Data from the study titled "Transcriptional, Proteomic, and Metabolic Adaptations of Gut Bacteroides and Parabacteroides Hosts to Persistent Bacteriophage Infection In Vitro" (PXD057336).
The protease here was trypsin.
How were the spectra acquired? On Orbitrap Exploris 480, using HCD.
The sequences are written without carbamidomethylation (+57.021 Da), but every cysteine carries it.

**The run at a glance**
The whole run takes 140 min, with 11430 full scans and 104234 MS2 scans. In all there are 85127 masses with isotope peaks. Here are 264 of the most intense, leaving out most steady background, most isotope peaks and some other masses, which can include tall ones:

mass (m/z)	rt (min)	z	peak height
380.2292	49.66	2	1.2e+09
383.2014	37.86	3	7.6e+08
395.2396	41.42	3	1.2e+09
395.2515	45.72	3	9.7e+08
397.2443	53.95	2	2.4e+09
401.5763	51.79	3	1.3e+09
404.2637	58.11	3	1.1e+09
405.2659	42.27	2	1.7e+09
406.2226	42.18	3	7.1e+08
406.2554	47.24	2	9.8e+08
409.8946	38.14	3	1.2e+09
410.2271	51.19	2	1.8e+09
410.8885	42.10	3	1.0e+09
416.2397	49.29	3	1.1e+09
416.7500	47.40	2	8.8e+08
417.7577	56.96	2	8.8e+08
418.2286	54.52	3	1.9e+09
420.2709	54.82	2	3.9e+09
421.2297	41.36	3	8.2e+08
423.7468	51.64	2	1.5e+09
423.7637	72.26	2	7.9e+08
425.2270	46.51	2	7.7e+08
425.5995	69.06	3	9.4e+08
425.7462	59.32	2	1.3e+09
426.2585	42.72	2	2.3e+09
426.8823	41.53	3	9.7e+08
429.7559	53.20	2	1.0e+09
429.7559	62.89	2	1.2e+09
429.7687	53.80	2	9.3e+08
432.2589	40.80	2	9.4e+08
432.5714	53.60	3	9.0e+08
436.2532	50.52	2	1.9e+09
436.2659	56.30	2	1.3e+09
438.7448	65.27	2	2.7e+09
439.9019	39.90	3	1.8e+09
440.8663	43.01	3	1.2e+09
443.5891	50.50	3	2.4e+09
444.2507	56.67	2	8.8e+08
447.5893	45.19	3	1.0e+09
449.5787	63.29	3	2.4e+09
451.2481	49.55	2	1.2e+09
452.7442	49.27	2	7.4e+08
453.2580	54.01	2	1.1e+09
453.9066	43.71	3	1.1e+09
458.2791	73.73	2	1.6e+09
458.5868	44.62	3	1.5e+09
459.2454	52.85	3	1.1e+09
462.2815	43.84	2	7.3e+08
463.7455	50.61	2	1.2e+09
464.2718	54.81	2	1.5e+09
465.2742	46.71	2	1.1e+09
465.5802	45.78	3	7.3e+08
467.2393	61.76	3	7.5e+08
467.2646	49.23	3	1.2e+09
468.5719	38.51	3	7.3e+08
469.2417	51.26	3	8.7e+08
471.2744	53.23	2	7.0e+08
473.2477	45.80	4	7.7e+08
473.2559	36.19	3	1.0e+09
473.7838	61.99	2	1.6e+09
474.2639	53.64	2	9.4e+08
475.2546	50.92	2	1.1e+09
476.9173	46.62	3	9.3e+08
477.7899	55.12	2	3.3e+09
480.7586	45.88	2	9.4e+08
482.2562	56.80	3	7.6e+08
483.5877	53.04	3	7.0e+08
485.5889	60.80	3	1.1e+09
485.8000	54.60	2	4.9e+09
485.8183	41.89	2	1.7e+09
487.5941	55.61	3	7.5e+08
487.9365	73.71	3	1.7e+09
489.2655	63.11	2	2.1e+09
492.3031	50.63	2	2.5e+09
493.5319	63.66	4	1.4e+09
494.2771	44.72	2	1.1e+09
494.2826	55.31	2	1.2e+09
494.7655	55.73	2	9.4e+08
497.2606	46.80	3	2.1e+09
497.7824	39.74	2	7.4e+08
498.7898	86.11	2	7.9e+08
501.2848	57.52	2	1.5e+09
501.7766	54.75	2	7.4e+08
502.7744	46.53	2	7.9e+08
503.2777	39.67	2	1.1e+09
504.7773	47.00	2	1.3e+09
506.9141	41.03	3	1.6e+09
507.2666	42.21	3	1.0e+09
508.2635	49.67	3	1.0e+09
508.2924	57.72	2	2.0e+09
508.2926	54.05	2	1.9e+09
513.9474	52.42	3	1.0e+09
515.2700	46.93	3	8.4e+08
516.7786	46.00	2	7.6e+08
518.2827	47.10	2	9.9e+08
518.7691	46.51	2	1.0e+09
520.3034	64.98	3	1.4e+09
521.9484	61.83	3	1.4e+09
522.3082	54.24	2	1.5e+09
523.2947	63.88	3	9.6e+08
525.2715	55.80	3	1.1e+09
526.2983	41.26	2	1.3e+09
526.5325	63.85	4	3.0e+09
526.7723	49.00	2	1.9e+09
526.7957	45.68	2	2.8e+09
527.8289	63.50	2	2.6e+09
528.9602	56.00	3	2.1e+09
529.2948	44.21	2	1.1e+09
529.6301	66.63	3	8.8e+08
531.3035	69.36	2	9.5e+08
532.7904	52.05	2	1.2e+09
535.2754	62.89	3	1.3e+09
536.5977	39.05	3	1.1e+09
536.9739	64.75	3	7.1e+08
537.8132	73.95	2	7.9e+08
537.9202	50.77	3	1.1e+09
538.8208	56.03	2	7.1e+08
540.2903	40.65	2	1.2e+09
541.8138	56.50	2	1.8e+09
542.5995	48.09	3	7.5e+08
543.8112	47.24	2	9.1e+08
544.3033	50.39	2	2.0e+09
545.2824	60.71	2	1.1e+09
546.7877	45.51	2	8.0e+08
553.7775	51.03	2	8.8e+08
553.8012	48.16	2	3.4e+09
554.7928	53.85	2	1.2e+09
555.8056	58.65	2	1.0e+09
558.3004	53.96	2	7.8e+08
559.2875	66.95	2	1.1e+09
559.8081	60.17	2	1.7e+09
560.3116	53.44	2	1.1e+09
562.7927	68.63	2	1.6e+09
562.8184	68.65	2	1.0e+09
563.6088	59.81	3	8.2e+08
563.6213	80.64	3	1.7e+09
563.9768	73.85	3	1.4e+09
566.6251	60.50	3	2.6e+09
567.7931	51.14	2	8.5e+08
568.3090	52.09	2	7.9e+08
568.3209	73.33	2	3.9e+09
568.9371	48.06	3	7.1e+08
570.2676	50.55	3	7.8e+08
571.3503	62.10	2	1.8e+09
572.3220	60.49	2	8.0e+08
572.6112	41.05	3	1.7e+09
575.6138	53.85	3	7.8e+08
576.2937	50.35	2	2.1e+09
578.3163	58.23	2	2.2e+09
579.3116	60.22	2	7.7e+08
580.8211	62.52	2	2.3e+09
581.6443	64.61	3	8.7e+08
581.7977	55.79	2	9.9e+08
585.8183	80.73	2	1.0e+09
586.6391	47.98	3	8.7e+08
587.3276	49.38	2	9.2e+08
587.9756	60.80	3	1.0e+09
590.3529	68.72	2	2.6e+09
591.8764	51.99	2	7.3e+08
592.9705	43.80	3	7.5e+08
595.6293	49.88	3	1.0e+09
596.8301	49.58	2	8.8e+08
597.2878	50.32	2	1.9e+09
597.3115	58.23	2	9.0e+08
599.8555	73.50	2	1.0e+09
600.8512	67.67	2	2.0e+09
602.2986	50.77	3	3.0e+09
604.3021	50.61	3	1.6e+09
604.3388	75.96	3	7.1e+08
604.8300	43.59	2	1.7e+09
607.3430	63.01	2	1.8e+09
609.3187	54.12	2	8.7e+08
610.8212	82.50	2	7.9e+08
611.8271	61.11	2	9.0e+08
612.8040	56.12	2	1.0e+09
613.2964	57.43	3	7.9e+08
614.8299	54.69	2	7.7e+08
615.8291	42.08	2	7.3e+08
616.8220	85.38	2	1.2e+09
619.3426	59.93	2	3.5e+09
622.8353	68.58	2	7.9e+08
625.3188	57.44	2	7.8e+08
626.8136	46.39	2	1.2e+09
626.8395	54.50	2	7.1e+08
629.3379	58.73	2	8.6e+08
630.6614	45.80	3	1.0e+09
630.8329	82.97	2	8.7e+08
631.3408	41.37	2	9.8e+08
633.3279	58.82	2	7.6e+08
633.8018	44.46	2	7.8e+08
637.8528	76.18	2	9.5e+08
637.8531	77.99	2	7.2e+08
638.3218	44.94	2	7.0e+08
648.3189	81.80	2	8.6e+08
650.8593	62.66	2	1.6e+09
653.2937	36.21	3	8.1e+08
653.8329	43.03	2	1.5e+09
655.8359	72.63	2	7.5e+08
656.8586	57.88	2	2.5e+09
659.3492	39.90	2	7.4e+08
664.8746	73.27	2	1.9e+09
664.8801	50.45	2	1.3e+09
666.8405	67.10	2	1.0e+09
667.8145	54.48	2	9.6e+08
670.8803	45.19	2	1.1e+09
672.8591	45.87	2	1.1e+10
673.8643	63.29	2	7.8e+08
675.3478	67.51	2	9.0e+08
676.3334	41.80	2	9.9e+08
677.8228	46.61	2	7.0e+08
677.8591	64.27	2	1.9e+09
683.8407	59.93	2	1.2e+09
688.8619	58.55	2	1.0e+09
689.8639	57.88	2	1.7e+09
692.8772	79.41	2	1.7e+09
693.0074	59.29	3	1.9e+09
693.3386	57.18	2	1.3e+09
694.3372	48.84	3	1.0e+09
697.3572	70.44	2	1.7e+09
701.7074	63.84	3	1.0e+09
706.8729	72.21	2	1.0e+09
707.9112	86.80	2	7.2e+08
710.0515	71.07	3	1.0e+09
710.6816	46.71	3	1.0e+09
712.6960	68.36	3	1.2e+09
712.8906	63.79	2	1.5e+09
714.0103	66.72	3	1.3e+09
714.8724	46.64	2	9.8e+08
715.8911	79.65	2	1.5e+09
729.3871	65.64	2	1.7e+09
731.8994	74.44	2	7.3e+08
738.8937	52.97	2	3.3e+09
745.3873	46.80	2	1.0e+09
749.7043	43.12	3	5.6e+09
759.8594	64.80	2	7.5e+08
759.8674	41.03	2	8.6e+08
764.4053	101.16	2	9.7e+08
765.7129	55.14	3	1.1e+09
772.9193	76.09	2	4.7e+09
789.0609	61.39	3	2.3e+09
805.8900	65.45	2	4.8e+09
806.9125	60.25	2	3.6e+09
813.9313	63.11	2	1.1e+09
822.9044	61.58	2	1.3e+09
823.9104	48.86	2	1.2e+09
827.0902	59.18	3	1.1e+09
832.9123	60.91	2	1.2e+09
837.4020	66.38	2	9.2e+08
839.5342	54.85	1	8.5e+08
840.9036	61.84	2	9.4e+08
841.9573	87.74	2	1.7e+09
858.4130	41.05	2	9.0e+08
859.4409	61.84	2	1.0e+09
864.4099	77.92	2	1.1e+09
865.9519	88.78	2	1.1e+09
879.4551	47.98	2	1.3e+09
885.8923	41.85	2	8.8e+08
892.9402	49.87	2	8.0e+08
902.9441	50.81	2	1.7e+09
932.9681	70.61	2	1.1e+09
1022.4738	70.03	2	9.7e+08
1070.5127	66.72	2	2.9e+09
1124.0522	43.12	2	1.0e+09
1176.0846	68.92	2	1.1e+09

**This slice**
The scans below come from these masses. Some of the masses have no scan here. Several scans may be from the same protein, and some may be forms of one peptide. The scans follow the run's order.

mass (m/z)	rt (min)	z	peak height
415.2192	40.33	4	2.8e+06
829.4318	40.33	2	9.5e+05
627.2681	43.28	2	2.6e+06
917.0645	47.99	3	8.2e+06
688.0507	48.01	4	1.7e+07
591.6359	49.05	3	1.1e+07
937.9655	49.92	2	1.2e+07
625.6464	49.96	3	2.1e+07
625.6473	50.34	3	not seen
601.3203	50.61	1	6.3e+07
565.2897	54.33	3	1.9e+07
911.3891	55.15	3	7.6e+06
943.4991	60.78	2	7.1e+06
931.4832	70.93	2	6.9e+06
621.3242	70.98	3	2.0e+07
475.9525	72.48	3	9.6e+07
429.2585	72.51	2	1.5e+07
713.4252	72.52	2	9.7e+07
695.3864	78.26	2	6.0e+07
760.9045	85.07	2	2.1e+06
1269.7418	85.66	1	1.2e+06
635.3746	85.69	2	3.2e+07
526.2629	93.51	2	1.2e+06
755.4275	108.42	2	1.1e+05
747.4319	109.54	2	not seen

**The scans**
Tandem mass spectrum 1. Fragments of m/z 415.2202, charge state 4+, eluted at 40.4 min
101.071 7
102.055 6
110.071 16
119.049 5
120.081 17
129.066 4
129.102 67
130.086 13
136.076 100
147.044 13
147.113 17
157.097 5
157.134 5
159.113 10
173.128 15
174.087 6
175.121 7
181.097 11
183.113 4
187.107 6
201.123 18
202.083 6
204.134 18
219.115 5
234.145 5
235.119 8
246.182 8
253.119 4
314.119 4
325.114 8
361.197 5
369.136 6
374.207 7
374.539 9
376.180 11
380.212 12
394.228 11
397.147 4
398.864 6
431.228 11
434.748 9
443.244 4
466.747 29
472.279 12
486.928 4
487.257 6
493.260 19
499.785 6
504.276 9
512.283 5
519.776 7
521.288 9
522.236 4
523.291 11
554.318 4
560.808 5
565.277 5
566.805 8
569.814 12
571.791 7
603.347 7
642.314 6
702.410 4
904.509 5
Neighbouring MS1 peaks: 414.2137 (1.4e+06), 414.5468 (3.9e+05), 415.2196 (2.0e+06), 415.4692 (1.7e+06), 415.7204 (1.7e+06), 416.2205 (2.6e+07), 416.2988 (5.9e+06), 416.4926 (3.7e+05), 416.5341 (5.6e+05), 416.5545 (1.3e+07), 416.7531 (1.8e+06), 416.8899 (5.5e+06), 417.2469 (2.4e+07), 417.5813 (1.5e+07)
Proposed sequence: YQDLPHTTVVKGDGK (0.99)
Explained peaks:
imm Q 101.071
imm H 110.071
y1-H2O 129.102
y1-NH3 130.086
imm Y 136.076
y1 147.113
y2-NH3 187.107
y2 204.134
y4 376.180
y11+++ 380.212
y5 504.276
y10-H2O++ 512.283
y10++ 521.288
y11-H2O++ 560.808
y11++ 569.814
y6 603.347
y7 702.410
y9 904.509

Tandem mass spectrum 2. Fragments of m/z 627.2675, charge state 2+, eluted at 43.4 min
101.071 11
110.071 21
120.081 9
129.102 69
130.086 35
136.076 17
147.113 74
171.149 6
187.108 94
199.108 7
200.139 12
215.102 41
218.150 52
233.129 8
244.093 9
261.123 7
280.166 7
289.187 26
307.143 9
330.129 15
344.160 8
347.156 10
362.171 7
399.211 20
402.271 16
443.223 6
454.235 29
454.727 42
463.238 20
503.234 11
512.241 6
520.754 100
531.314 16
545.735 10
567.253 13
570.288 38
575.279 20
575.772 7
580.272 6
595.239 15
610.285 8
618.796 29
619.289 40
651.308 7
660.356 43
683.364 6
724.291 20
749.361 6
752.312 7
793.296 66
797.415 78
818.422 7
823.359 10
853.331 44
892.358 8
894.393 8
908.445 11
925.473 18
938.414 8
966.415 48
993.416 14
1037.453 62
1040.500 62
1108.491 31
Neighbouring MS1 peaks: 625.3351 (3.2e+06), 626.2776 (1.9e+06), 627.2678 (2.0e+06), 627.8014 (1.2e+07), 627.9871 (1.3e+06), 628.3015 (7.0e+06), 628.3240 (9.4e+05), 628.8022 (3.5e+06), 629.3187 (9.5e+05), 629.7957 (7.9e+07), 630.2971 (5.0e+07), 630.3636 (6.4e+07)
Proposed sequence: YPTVPCNDCK (0.99)
Explained peaks:
y1-H2O 129.102
y1-NH3 130.086
imm Y 136.076
y1 147.113
a2 233.129
b2 261.123
y2 307.143
b3-H2O 344.160
b3 362.171
y9++ 545.735
y6 793.296
y7 892.358
y8 993.416

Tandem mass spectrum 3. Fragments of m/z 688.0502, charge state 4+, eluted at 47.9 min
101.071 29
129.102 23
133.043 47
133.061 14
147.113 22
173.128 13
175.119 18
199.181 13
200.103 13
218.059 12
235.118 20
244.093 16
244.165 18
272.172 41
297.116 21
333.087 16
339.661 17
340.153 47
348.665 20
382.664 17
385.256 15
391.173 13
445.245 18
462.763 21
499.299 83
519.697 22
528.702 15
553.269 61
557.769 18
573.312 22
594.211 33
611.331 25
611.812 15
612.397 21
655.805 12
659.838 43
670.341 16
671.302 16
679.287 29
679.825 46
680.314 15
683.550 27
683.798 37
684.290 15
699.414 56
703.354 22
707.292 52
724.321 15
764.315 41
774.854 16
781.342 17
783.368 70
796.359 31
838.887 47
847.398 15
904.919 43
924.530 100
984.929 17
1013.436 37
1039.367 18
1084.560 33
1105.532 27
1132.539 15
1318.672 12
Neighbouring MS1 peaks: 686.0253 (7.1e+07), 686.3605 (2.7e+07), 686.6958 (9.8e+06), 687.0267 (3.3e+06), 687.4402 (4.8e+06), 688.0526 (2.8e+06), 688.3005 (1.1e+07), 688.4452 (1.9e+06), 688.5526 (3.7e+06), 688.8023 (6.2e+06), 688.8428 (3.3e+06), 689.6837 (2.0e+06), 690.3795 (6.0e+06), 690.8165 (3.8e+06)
Proposed sequence: QANHCIGCDQCSPHCPQSINIPR (0.99)
Explained peaks:
a1 101.071
imm C(cam) 133.043
y1 175.119
b2 200.103
internal-GC 218.059
internal-PH 235.118
internal-DQ 244.093
y2 272.172
b3-NH3 297.116
internal-GCD 333.087
b7-NH3++ 382.664
y3 385.256
b7++ 391.173
y8++ 462.763
y4 499.299
b9-H2O++ 519.697
b9++ 528.702
b5-NH3 594.211
y11++ 659.838
precursor-H2O++++ 683.550
precursor-NH3++++ 683.798
y6 699.414
y12++ 703.354
b6-NH3 707.292
b6 724.321
b7-NH3 764.315
y13-NH3++ 774.854
b7 781.342
y13++ 783.368
y14-NH3++ 838.887
y14++ 847.398
y15++ 904.919
y8 924.530
y16++ 984.929
y17++ 1013.436
b9-NH3 1039.367
y9 1084.560
y11 1318.672

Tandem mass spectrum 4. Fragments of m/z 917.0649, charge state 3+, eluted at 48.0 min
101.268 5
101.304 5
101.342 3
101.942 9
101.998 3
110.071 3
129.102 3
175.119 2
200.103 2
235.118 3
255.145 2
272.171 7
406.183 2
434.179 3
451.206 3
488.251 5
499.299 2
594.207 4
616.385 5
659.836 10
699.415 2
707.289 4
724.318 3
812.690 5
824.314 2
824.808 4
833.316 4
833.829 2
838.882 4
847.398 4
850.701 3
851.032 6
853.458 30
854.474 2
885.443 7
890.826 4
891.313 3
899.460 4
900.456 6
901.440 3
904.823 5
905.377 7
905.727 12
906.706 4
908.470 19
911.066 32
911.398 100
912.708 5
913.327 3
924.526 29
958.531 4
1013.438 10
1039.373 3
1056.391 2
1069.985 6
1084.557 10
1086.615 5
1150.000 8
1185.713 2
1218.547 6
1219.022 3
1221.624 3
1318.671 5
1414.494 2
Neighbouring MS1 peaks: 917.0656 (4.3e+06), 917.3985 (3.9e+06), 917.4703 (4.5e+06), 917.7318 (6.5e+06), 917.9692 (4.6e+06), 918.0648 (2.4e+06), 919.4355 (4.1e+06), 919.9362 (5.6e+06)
Same neutral mass as scan 3, at another charge and at about the same time. Recurring here: that scan's y4, y6, y8, y9, y11, y11++, y14++ and y17++.
Proposed sequence: QANHCIGCDQCSPHCPQSINIPR (0.99)
Explained peaks:
imm H 110.071
y1 175.119
b2 200.103
internal-PH 235.118
y2-NH3 255.145
y2 272.171
b4-NH3 434.179
b4 451.206
y4 499.299
b5-NH3 594.207
y11++ 659.836
y6 699.415
b6-NH3 707.289
b6 724.318
y20+++ 812.690
b14-H2O++ 824.314
b14-NH3++ 824.808
b14++ 833.316
y14-NH3++ 838.882
y14++ 847.398
y21+++ 850.701
y21+++ isotope 851.032
b15-NH3++ 904.823
precursor-H2O+++ 911.066
precursor-NH3+++ 911.398
b15++ 913.327
y8 924.526
y17++ 1013.438
b9-NH3 1039.373
b9 1056.391
y18++ 1069.985
y9 1084.557
y19++ 1150.000
y10 1221.624
y11 1318.671
b12-NH3 1414.494

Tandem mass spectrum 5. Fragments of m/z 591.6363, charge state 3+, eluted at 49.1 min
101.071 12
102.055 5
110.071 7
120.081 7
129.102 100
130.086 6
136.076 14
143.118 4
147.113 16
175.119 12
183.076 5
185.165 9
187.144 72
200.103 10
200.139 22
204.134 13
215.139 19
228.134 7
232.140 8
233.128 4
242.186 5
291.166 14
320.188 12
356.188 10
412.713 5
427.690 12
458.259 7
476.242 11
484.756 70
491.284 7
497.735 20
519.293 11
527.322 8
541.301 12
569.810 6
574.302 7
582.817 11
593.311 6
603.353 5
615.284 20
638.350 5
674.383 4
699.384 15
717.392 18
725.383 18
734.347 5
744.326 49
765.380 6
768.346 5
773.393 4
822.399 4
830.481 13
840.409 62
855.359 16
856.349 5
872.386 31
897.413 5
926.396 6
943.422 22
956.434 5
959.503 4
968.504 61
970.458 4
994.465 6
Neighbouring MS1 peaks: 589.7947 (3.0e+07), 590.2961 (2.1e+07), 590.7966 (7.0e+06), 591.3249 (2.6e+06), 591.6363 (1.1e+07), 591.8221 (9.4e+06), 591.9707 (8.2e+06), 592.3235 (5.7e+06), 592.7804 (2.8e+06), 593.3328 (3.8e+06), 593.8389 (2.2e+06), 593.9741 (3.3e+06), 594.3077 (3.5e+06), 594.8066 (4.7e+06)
Proposed sequence: no reliable match
Part of the spectrum fits: TLKDSFSLSGK (2+), giving y1 147.113, y2 204.134, b2 215.139, y3 291.166, b4 458.259, y5 491.284, y6 638.350, y7 725.383, y8 840.409, y9 968.504

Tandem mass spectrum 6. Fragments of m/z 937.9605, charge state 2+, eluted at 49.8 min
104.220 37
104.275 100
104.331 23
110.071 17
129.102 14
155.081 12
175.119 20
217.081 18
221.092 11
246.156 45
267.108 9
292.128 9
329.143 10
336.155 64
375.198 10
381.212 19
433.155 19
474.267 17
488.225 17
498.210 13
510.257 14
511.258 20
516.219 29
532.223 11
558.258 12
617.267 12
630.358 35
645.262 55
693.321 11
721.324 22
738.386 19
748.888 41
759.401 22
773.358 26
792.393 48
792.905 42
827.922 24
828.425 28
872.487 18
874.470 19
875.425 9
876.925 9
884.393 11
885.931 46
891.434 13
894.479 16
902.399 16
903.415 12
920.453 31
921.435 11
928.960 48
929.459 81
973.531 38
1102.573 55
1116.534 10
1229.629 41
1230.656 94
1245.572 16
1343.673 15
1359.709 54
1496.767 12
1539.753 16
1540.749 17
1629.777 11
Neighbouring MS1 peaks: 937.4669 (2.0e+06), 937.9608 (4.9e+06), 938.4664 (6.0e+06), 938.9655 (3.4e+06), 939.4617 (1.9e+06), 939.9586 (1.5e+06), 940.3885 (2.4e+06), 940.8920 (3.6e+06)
Proposed sequence: GYASHEKETLEGVVEAR (0.90)
Explained peaks:
imm H 110.071
y1 175.119
b2 221.092
y2 246.156
internal-HE 267.108
b3 292.128
y3 375.198
y4 474.267
a5 488.225
b5-H2O 498.210
b5 516.219
a6 617.267
y6 630.358
b6 645.262
y13++ 748.888
y7 759.401
b7 773.358
y15++ 827.922
y15++ isotope 828.425
y8 872.487
b8-H2O 884.393
b8 902.399
precursor-H2O++ 928.960
precursor-NH3++ 929.459
y9 973.531
y10 1102.573
b10 1116.534
y11 1230.656
b11 1245.572
y12 1359.709
y13 1496.767
b15 1629.777
Likely co-fragmented peptide: SETDVNPQIKGQQNPGY (2+), giving b2 217.081, y3 336.155, b4 433.155, b5 532.223, y8 891.434, y11 1229.629, y12 1343.673

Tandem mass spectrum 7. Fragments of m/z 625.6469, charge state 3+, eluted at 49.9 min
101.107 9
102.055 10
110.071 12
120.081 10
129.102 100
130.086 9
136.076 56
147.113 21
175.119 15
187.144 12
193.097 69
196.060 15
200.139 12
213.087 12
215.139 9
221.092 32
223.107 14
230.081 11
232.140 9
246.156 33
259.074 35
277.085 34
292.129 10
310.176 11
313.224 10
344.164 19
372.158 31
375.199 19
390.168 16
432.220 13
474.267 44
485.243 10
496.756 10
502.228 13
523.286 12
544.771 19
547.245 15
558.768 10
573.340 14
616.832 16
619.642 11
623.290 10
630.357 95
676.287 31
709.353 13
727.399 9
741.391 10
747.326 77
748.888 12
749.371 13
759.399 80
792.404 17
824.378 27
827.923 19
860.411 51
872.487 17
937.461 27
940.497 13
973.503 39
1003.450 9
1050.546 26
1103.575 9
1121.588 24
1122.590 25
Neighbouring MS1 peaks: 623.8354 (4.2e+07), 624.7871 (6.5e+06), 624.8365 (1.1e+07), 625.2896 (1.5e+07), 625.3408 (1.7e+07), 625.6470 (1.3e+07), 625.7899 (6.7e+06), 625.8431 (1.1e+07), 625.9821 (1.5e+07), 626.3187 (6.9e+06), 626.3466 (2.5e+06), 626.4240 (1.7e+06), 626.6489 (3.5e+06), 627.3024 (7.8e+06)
Same neutral mass as scan 6, at another charge and at about the same time. Recurring here: that scan's y2, y3, y4, y6, y7, y8, y13++ and y15++.
Proposed sequence: GYASHEKETLEGVVEAR (0.99)
Explained peaks:
imm K 101.107
imm E 102.055
imm H 110.071
imm Y 136.076
y1 175.119
internal-TL-CO 187.144
a2 193.097
internal-TL 215.139
b2 221.092
y2 246.156
b3 292.129
y3 375.199
y4 474.267
b9++ 502.228
b10++ 558.768
y5 573.340
precursor-H2O+++ 619.642
b11++ 623.290
y6 630.357
y7-H2O 741.391
y13++ 748.888
y7 759.399
y14++ 792.404
y15++ 827.923
y8 872.487
b9 1003.450
Likely co-fragmented peptide: KALLDADVNYK (2+), giving y1 147.113, b2 200.139, y2 310.176, b3 313.224, y4 523.286, y6 709.353, b7 727.399, y7 824.378, y8 937.461, y9 1050.546, b10 1103.575, y10 1121.588

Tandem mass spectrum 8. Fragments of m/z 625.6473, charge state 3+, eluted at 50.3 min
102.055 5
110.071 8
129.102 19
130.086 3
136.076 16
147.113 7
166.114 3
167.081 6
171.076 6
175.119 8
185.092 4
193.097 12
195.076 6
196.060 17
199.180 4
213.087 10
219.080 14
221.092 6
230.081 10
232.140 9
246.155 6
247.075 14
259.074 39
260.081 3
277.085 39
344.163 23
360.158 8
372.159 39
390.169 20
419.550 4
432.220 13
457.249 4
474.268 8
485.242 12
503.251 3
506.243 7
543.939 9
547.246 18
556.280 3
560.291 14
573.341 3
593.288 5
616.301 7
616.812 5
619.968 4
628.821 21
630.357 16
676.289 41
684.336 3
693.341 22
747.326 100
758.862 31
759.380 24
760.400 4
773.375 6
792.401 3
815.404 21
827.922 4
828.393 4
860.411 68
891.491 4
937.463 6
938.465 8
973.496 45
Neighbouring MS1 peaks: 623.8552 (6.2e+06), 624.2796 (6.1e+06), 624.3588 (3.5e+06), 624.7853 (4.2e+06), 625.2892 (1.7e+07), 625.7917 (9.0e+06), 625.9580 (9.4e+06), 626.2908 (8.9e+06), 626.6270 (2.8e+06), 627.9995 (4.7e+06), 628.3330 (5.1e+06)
The same precursor as scan 7 and at about the same time. The peaks in common include that scan's b2, y1, y2, y4, y5, y6, y14++ and y15++.
Proposed sequence: GYASHEKETLEGVVEAR (0.90)
Explained peaks:
imm E 102.055
imm H 110.071
imm Y 136.076
y1 175.119
a2 193.097
b2 221.092
y2 246.155
y4 474.268
y5 573.341
precursor-NH3+++ 619.968
y6 630.357
y14++ 792.401
b15++ 815.404
y15++ 827.922
Likely co-fragmented peptide: EM[Oxidation]ILAEDAEGR (2+), giving y2 232.140, b2 277.085, b3 390.169, y4 432.220, b4 503.251, y5 547.246, y6 676.289, y7 747.326, y8 860.411, y9 973.496

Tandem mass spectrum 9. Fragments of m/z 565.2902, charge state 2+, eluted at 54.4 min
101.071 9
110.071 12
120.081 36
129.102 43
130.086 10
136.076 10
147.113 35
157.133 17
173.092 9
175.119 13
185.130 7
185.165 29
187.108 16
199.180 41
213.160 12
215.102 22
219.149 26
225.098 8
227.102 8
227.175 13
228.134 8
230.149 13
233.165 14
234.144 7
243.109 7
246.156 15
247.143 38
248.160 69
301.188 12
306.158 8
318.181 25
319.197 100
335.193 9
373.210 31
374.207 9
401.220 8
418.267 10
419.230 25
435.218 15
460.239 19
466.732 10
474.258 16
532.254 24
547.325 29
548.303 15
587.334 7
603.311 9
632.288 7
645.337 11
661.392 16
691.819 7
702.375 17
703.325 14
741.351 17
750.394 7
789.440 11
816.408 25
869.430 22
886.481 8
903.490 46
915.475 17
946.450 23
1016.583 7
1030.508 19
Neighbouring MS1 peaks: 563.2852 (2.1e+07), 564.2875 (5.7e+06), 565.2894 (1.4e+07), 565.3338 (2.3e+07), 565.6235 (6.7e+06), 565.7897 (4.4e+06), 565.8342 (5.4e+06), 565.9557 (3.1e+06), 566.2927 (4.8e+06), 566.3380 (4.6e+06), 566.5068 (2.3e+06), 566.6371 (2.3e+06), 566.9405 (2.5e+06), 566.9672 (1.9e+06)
Proposed sequence: VDVNDLTPEK (0.99)
Explained peaks:
y1-H2O 129.102
y1-NH3 130.086
y1 147.113
a2 187.108
b2 215.102
y3 373.210
y4 474.258
y5 587.334
y6 702.375
y7 816.408
y8 915.475
y9 1030.508
Likely co-fragmented peptide: LLNQLNVSTK (2+), giving b2 227.175, y2 248.160, y3 335.193, y5 548.303, y6 661.392, y8 903.490

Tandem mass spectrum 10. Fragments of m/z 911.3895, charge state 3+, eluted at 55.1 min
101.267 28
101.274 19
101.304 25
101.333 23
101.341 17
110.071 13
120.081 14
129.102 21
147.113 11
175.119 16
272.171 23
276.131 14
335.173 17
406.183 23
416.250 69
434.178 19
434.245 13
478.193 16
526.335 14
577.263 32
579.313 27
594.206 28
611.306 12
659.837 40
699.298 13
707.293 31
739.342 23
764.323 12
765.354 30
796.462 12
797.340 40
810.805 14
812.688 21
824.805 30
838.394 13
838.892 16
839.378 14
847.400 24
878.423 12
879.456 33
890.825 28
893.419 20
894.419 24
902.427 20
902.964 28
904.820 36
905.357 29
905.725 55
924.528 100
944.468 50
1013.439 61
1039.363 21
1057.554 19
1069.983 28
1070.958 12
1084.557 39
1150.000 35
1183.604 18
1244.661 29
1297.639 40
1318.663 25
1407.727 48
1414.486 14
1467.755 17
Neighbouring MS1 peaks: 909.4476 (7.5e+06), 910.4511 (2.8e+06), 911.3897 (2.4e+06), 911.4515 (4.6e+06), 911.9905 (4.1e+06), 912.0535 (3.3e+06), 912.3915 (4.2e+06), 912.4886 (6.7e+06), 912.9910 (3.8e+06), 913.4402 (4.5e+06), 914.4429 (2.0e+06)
Compared with scan 3, this peptide measures about 17.03 Da lighter. Recurring here: that scan's y1, y2, y8, y9, y11, y11++, y14++ and y17++. Moved by the same mass: that scan's b6 to 707.293, b7 to 764.323.
Proposed sequence: [Gln->pyro-Glu]-QANHCIGCDQCSPHCPQSINIPR (0.99)
Explained peaks:
imm H 110.071
y1 175.119
y2 272.171
a4 406.183
b4 434.178
b5 594.206
y10++ 611.306
y11++ 659.837
b6 707.293
b7 764.323
y20+++ 812.688
b14++ 824.805
y14-H2O++ 838.394
y14-NH3++ 838.892
y14++ 847.400
b15++ 904.820
precursor-NH3+++ 905.725
y8 924.528
y17++ 1013.439
b9 1039.363
y18++ 1069.983
y9 1084.557
y19++ 1150.000
y11 1318.663
b12 1414.486

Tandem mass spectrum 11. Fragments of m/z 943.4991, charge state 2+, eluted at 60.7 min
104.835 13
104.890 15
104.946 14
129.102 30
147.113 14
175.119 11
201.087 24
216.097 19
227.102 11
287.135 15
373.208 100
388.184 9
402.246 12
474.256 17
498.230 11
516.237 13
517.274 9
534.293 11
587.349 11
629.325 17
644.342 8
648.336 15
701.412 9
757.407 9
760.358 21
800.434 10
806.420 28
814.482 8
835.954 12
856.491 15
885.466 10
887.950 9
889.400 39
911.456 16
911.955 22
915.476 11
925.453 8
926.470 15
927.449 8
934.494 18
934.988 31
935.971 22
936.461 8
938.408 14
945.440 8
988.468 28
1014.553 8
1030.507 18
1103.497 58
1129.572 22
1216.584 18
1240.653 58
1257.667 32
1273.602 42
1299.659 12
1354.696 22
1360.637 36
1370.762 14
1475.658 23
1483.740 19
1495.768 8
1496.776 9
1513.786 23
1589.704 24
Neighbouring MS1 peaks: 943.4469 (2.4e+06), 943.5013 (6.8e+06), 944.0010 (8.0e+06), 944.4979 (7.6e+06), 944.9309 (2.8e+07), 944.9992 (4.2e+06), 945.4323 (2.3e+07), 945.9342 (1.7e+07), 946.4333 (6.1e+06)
Against scan 9, the neutral mass is about 756.42 Da heavier. The peaks in common include that scan's y1, y3, y4, y8 and y9.
Proposed sequence: SQATQIKVDVNDLTPEK (0.99)
Explained peaks:
y1-H2O 129.102
y1 147.113
b2 216.097
internal-PE 227.102
b3 287.135
y3 373.208
b4 388.184
y4 474.256
b5-H2O 498.230
b5 516.237
b6 629.325
y14++ 800.434
y15++ 835.954
b8 856.491
y8 915.476
precursor-H2O++ 934.494
precursor-NH3++ 934.988
y9 1030.507
y10 1129.572
y11-NH3 1240.653
y11 1257.667
b12 1299.659
y12 1370.762
b14-H2O 1495.768
b14-NH3 1496.776
b14 1513.786
Likely co-fragmented peptide: ALVNYSEVNEPSGDYTK (2+), giving b6 648.336, b11 1216.584, b13 1360.637, b14 1475.658

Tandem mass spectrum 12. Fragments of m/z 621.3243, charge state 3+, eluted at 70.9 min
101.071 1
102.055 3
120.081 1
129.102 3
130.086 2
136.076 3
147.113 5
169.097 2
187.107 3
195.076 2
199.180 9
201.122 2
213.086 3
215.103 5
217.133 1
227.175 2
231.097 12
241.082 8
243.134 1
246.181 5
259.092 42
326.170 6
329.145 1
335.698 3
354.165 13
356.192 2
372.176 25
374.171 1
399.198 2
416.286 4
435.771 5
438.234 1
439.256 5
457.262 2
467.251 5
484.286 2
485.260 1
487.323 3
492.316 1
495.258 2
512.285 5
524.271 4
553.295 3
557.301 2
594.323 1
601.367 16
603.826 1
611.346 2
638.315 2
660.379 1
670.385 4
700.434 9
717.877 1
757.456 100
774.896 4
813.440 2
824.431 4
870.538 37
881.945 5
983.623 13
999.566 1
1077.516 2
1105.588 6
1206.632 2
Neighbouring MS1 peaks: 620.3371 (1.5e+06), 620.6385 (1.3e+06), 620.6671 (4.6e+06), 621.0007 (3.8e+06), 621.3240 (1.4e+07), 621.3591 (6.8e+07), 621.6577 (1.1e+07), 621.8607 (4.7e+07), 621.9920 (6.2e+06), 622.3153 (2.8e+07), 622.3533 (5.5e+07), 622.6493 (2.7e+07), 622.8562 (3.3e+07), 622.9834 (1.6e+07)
Relative to scan 9, this peptide measures about 732.39 Da heavier. The peaks in common include scan 9's b2 and y1. Shifted by that mass: that scan's y3 to 1105.588 (y9 here), y4 to 1206.632 (y10 here).
Proposed sequence: VDVNDLTPEKLAEYQK (0.90)
Explained peaks:
imm Q 101.071
imm E 102.055
y1-H2O 129.102
y1-NH3 130.086
imm Y 136.076
y1 147.113
a2 187.107
b2 215.103
y3 438.234
y9++ 553.295
y10++ 603.826
y5 638.315
y12++ 717.877
y13++ 774.896
y14++ 824.431
y15++ 881.945
y9 1105.588
y10 1206.632
Likely co-fragmented peptide: EELIGVNAGIVK (2+), giving y2 246.181, b2 259.092, b3 372.176, y4 416.286, b4 485.260, y5 487.323, y6 601.367, y7 700.434, y8 757.456, y9 870.538, y10 983.623

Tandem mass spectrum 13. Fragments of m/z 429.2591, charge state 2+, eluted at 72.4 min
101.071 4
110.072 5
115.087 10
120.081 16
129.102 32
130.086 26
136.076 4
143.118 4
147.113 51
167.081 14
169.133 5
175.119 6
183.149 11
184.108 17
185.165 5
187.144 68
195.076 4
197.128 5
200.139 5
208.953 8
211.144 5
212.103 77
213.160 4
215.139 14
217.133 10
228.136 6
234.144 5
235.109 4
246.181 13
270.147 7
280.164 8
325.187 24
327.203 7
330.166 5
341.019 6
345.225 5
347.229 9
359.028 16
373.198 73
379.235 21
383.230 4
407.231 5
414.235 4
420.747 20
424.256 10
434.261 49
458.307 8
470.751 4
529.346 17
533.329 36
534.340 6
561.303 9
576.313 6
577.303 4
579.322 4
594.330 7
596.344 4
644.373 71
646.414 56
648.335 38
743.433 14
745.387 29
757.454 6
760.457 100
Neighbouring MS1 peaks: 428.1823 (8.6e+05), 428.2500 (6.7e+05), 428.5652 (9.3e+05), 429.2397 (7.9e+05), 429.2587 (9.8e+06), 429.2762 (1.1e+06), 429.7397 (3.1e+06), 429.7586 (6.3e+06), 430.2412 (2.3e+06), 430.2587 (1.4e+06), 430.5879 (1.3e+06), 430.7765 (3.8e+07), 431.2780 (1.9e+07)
Proposed sequence: PNLVSTVK (0.99)
Explained peaks:
y1-H2O 129.102
y1-NH3 130.086
y1 147.113
a2 184.108
internal-LV-CO 185.165
b2-NH3 195.076
internal-NL-CO 200.139
b2 212.103
internal-LV 213.160
internal-NL 228.136
y2 246.181
b3 325.187
internal-NLV 327.203
y3 347.229
b4-NH3 407.231
internal-NLVS 414.235
precursor-NH3++ 420.747
b4 424.256
y4 434.261
y5 533.329
b6-H2O 594.330
y6 646.414
y7-NH3 743.433
y7 760.457

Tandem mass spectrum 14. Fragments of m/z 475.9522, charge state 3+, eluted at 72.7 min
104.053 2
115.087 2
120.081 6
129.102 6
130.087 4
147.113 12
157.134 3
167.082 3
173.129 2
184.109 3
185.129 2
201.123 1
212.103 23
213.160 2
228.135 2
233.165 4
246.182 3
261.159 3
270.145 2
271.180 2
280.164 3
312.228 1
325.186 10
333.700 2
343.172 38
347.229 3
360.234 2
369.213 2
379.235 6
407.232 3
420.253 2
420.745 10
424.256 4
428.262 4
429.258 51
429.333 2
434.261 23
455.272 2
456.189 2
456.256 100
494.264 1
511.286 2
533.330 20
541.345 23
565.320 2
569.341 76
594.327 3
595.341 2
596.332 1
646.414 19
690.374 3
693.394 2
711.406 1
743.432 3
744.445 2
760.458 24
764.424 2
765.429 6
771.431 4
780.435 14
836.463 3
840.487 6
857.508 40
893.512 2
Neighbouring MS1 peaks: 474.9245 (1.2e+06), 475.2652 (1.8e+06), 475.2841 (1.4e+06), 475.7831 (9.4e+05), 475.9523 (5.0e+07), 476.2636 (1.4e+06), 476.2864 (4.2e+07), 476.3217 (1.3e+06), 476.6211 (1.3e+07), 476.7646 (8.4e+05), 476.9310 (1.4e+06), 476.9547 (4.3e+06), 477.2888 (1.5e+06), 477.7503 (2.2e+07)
Against scan 13, this peptide measures about 568.33 Da heavier. The two peak together, so the shorter may have broken off the longer in the ion source. The peaks in common include scan 13's y1, y2, y3, y4, y5, y6 and y7. Shifted by that mass: scan 13's b2 to 780.435 (b7 here), b3 to 893.512 (b8 here).
Proposed sequence: RADLIPNLVSTVK (0.99)
Explained peaks:
y1-H2O 129.102
y1-NH3 130.087
y1 147.113
internal-TV-CO 173.129
internal-PN-CO 184.109
internal-TV 201.123
internal-PN 212.103
internal-LV 213.160
internal-NL 228.135
y2 246.182
b6-NH3++ 325.186
b6++ 333.700
b3 343.172
y3 347.229
y8-H2O++ 420.253
y8-NH3++ 420.745
internal-PNLV 424.256
a4 428.262
y8++ 429.258
y4 434.261
b4 456.256
internal-PNLVS 511.286
y5 533.330
a5 541.345
b5 569.341
y6 646.414
y7-NH3 743.432
y7 760.458
b7 780.435
y8-NH3 840.487
y8 857.508
b8 893.512

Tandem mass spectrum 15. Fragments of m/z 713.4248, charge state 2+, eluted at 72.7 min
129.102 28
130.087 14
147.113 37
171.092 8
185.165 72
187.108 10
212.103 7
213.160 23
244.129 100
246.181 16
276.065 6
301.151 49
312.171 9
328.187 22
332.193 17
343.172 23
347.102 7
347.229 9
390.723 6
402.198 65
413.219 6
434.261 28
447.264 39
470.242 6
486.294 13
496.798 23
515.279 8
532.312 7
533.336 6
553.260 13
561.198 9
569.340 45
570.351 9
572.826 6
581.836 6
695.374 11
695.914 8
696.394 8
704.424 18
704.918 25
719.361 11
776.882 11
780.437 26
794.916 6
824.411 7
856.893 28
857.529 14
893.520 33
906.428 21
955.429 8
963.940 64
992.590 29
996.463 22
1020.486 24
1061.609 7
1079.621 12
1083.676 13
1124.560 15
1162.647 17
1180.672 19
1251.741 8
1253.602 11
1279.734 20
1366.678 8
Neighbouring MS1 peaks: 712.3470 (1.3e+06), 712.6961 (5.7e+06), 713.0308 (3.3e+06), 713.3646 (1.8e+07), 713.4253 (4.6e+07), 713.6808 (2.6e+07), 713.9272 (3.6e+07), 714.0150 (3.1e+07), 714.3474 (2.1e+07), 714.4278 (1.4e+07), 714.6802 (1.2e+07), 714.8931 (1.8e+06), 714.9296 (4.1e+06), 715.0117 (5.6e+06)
The same neutral mass as scan 14, at another charge and at about the same time. The peaks in common include scan 14's b3, b5, b7, b8, y1, y2, y3 and y4.
Proposed sequence: RADLIPNLVSTVK (0.99)
Explained peaks:
y1-H2O 129.102
y1-NH3 130.087
y1 147.113
y2 246.181
b3 343.172
y3 347.229
b7++ 390.723
y4 434.261
b8++ 447.264
b9++ 496.798
b5 569.340
b11-H2O++ 581.836
precursor-H2O++ 704.424
precursor-NH3++ 704.918
b7 780.437
b8 893.520
b9 992.590
b10-H2O 1061.609
b10 1079.621
y10 1083.676
b11 1180.672
y12-H2O 1251.741
b12 1279.734
Likely co-fragmented peptide: VLDVCDALEKGDYETVGQK (3+), giving b2 213.160, b3 328.187, y3 332.193, y5 532.312, y7 824.411, y9 996.463, y10 1124.560, y11 1253.602, y12 1366.678

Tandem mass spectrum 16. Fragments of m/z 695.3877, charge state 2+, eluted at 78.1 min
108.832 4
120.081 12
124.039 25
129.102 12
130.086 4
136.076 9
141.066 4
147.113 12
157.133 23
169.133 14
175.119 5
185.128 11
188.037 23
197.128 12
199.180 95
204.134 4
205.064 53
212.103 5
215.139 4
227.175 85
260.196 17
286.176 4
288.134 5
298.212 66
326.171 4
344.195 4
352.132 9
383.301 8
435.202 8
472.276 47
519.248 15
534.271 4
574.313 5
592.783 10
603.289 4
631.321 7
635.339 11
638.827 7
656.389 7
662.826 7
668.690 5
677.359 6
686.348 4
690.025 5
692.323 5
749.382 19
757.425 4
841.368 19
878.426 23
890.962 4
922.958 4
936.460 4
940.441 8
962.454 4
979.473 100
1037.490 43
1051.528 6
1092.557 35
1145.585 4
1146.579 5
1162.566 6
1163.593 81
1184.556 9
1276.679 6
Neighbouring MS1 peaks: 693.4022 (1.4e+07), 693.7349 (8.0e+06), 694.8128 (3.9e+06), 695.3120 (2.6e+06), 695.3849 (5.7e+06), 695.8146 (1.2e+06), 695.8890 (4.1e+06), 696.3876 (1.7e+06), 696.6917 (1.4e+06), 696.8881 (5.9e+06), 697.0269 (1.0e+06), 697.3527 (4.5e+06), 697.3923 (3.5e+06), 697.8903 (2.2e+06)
Proposed sequence: LLAITENYPDLK (0.99)
Explained peaks:
y1-H2O 129.102
y1-NH3 130.086
imm Y 136.076
y1 147.113
internal-LA-CO 157.133
internal-LA 185.128
internal-IT-H2O 197.128
a2 199.180
internal-IT 215.139
b2 227.175
y2 260.196
internal-AIT 286.176
b3 298.212
internal-PDL 326.171
y4 472.276
y5 635.339
y6 749.382
y7 878.426
y8-NH3 962.454
y8 979.473
y9 1092.557
y10-H2O 1145.585
y10-H2O isotope 1146.579
y10 1163.593
y11 1276.679
Likely co-fragmented peptide: GM[Oxidation]FPVFCVCAGK (2+), giving y2 204.134, b2 205.064, b3 352.132, y4 435.202, y5 534.271, y7 841.368, y8 940.441, y9 1037.490, y10 1184.556

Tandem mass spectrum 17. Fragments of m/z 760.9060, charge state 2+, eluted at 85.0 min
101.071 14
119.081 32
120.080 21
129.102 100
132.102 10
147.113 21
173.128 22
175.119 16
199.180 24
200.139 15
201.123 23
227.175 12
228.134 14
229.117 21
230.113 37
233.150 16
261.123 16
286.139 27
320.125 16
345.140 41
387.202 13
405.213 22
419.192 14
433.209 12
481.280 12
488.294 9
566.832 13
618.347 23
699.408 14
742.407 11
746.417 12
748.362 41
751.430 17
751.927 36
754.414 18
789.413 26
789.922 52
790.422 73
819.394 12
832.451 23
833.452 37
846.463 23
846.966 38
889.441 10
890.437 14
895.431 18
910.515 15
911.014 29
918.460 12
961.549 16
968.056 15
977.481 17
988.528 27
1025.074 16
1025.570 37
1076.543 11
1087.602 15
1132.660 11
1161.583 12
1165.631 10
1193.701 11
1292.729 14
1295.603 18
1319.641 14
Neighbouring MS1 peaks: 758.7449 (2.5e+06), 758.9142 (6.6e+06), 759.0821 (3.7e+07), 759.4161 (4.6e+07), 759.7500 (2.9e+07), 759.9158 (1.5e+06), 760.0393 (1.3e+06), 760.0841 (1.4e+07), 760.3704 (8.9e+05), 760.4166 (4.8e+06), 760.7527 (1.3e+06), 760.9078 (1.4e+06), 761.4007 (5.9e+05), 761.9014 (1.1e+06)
Proposed sequence: IDGFVEQLKQETL picked at isotope +1 (0.90)
Explained peaks:
imm Q 101.071
imm F 120.080
y1 132.102
a2 201.123
b2 229.117
y2 233.150
b3 286.139
a4 405.213
b4 433.209
y5 618.347
y8 988.528
y9 1087.602

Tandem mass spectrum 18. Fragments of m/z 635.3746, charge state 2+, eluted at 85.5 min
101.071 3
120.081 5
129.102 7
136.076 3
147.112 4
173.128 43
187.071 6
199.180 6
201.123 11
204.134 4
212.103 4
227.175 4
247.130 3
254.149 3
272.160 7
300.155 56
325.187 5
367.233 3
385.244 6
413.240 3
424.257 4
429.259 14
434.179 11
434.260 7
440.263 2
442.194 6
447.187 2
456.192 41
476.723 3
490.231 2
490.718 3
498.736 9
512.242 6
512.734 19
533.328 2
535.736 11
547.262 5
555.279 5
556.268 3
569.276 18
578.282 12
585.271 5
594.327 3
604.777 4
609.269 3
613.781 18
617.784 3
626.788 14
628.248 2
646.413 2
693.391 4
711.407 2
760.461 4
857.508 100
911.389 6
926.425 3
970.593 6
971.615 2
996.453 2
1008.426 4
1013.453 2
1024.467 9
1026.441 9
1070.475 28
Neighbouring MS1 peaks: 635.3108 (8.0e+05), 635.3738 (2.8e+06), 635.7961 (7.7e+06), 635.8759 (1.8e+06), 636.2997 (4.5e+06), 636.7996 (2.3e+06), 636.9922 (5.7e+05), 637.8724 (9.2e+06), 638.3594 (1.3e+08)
Compared with scan 14, the neutral mass is about 156.10 Da lighter. Recurring here: that scan's y1, y4, y5, y6, y7, y8 and y8++. Shifted by that mass: scan 14's b3 to 187.071 (b2 here), b4 to 300.155 (b3 here), b5 to 413.240 (b4 here).
Proposed sequence: ADLIPNLVSTVK (0.99)
Explained peaks:
y1-H2O 129.102
y1 147.112
b2 187.071
a3 272.160
b3 300.155
internal-IPN 325.187
a4 385.244
b4 413.240
internal-PNLV 424.257
y8++ 429.259
y4 434.260
y5 533.328
y6 646.413
y7 760.461
y8 857.508
y9 970.593

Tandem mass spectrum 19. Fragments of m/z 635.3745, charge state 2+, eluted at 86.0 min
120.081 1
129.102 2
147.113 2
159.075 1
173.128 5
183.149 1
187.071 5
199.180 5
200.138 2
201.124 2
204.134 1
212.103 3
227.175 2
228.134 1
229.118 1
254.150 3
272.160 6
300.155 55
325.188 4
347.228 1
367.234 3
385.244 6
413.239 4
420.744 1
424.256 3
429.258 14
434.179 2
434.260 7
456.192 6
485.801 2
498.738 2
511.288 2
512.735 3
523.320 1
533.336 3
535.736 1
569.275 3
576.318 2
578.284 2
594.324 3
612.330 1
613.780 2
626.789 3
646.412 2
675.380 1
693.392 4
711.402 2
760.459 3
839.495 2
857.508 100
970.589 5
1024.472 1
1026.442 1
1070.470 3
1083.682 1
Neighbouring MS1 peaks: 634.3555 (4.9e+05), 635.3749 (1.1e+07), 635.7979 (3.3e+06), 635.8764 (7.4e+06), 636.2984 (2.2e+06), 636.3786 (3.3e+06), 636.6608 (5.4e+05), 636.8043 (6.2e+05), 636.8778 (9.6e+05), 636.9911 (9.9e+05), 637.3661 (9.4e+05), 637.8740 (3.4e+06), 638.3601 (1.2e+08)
Same precursor as scan 18 and at about the same time. Recurring here: that scan's b4, y1, y4, y6, y7, y8, y8++ and y9.
Proposed sequence: ADLIPNLVSTVK (0.99)
Explained peaks:
y1-H2O 129.102
y1 147.113
a2 159.075
internal-TV-CO 173.128
b2 187.071
internal-LI-CO 199.180
internal-NL-CO 200.138
internal-TV 201.124
internal-PN 212.103
internal-LI 227.175
internal-NL 228.134
internal-DL 229.118
a3 272.160
b3 300.155
internal-IPN 325.188
y3 347.228
a4 385.244
b4 413.239
y8-NH3++ 420.744
internal-PNLV 424.256
y8++ 429.258
y4 434.260
y9++ 485.801
internal-PNLVS 511.288
internal-PNLVST 612.330
y6 646.412
y7 760.459
y8-H2O 839.495
y8 857.508
y9 970.589
y10 1083.682

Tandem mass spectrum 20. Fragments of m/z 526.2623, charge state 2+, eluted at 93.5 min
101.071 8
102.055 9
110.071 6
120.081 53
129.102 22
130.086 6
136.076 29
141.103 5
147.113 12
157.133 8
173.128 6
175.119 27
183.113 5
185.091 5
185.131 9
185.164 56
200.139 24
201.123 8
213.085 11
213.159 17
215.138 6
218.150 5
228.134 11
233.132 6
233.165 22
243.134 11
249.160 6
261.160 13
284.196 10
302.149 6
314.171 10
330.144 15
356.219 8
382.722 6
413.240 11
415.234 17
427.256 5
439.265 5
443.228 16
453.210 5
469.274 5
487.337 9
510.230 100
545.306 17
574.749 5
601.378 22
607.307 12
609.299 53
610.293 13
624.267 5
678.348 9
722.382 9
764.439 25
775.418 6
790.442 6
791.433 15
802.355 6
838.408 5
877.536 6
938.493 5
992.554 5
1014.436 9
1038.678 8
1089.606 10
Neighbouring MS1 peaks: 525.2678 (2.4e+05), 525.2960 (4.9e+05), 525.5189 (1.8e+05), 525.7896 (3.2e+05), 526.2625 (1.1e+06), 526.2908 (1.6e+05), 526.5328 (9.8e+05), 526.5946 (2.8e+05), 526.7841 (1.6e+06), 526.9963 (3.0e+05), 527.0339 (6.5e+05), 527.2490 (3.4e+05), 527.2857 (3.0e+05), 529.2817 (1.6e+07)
Proposed sequence: [Gln->pyro-Glu]-QAFLVGYDR (0.99)
Explained peaks:
imm Q 101.071
imm F 120.081
imm Y 136.076
y1 175.119
a3 302.149
b3 330.144
a4 415.234
b4 443.228
y3 453.210
y4 510.230
y5 609.299
y6 722.382
Likely co-fragmented peptide: VINLDKDSEPDIYNAIKR (4+), giving b2 213.159, y4 487.337, y5 601.378, y6 764.439, y8 992.554, y9 1089.606

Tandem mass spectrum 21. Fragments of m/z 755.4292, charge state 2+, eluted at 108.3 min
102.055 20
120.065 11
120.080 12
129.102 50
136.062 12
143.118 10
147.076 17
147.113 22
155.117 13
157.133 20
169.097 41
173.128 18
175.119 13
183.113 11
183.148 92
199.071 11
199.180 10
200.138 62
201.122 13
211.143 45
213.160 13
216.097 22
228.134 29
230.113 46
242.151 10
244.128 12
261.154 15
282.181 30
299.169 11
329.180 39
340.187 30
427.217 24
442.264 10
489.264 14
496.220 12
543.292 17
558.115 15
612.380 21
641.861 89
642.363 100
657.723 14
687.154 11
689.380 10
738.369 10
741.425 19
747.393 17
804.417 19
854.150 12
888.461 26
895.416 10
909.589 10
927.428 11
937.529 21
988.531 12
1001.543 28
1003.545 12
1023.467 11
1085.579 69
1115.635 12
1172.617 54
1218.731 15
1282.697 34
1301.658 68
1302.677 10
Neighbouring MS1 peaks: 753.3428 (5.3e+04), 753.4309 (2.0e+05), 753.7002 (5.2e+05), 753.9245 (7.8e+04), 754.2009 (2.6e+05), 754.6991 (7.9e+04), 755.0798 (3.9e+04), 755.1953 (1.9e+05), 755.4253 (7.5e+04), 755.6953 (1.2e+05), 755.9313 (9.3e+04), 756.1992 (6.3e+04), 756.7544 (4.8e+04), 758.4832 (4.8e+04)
Proposed sequence: NIPAIIM[Oxidation]EPLLGGR (0.90)
Explained peaks:
imm E 102.055
y1 175.119
a2 200.138
b2 228.134
internal-IPA 282.181
internal-EPL 340.187
y6 612.380
y12++ 641.861
y12++ isotope 642.363
y7 741.425
y8 888.461
y9 1001.543

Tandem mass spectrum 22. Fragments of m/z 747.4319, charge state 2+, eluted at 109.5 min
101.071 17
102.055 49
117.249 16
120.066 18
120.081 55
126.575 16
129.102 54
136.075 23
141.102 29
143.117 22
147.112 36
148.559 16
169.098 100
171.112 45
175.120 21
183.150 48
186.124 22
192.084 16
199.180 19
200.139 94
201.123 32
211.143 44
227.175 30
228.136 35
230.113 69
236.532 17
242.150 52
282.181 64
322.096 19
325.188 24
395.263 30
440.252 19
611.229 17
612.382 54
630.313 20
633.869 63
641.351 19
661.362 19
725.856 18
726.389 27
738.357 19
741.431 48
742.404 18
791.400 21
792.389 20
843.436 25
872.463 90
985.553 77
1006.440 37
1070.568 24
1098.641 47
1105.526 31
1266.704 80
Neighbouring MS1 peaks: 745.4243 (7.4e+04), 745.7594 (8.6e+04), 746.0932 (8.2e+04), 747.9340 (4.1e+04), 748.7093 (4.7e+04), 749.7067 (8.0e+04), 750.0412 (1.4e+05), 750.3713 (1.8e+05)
Relative to scan 21, this peptide measures about 15.99 Da lighter. Recurring here: that scan's b2, y1, y6 and y7. Moved by the same mass, divided by the ion's charge: scan 21's y8 to 872.463, y9 to 985.553, y12++ to 633.869.
Proposed sequence: NIPAIIMEPLLGGR (0.99)
Explained peaks:
imm E 102.055
y1 175.120
a2 200.139
b2 228.136
internal-IPA 282.181
b3 325.188
y6 612.382
y12++ 633.869
y7 741.431
y8 872.463
y9 985.553
y10 1098.641

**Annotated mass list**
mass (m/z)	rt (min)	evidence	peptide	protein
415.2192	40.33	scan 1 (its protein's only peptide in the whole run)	YQDLPHTTVVKGDGK	rnhB (rests on one peptide)
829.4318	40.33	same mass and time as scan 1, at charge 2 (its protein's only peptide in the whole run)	YQDLPHTTVVKGDGK	rnhB (rests on one peptide)
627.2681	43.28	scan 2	YPTVPCNDCK	Putative oxidoreductase/MSMEI_2347 (A0A6N2V6D0)
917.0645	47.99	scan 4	QANHCIGCDQCSPHCPQSINIPR	Putative oxidoreductase/MSMEI_2347 (A0A6N2V6D0)
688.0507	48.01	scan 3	QANHCIGCDQCSPHCPQSINIPR	Putative oxidoreductase/MSMEI_2347 (A0A6N2V6D0)
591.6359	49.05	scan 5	unknown	-
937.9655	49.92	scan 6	GYASHEKETLEGVVEAR	LemA family protein (A0A3E4KUB2)
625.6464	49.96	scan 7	GYASHEKETLEGVVEAR	LemA family protein (A0A3E4KUB2)
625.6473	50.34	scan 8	GYASHEKETLEGVVEAR	LemA family protein (A0A3E4KUB2)
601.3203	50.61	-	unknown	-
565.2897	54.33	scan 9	VDVNDLTPEK	LemA family protein (A0A3E4KUB2)
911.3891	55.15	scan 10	[Gln->pyro-Glu]-QANHCIGCDQCSPHCPQSINIPR	Putative oxidoreductase/MSMEI_2347 (A0A6N2V6D0)
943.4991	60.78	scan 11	SQATQIKVDVNDLTPEK	LemA family protein (A0A3E4KUB2)
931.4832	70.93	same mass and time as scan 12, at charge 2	VDVNDLTPEKLAEYQK	LemA family protein (A0A3E4KUB2)
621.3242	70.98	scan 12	VDVNDLTPEKLAEYQK	LemA family protein (A0A3E4KUB2)
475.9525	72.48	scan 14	RADLIPNLVSTVK	LemA family protein (A0A3E4KUB2)
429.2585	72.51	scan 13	PNLVSTVK	LemA family protein (A0A3E4KUB2)
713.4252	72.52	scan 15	RADLIPNLVSTVK	LemA family protein (A0A3E4KUB2)
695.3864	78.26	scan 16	LLAITENYPDLK	LemA family protein (A0A3E4KUB2)
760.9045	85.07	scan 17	IDGFVEQLKQETL picked at isotope +1	Putative oxidoreductase/MSMEI_2347 (A0A6N2V6D0)
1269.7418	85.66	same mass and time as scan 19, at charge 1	ADLIPNLVSTVK	LemA family protein (A0A3E4KUB2)
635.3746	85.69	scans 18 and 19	ADLIPNLVSTVK	LemA family protein (A0A3E4KUB2)
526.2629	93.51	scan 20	[Gln->pyro-Glu]-QAFLVGYDR	Putative oxidoreductase/MSMEI_2347 (A0A6N2V6D0)
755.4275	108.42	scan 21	NIPAIIM[Oxidation]EPLLGGR	Putative oxidoreductase/MSMEI_2347 (A0A6N2V6D0)
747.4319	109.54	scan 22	NIPAIIMEPLLGGR	Putative oxidoreductase/MSMEI_2347 (A0A6N2V6D0)

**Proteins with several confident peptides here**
- Scans 2, 3, 4, 10, 17, 20, 21 and 22: 5 peptides of Putative oxidoreductase/MSMEI_2347 (BILFYP9_02372, A0A6N2V6D0, Bacteroides intestinalis). These scans cover residues 266-279, 358-367, 408-416, 423-445 and 450-462 of its 462 residues.
- Scans 6, 7, 8, 9, 11, 12, 13, 14, 15, 16, 18 and 19: 8 peptides of LemA family protein (DWX27_08780, A0A3E4KUB2, Bacteroides intestinalis). These scans cover residues 47-99 and 111-122 of its 193 residues.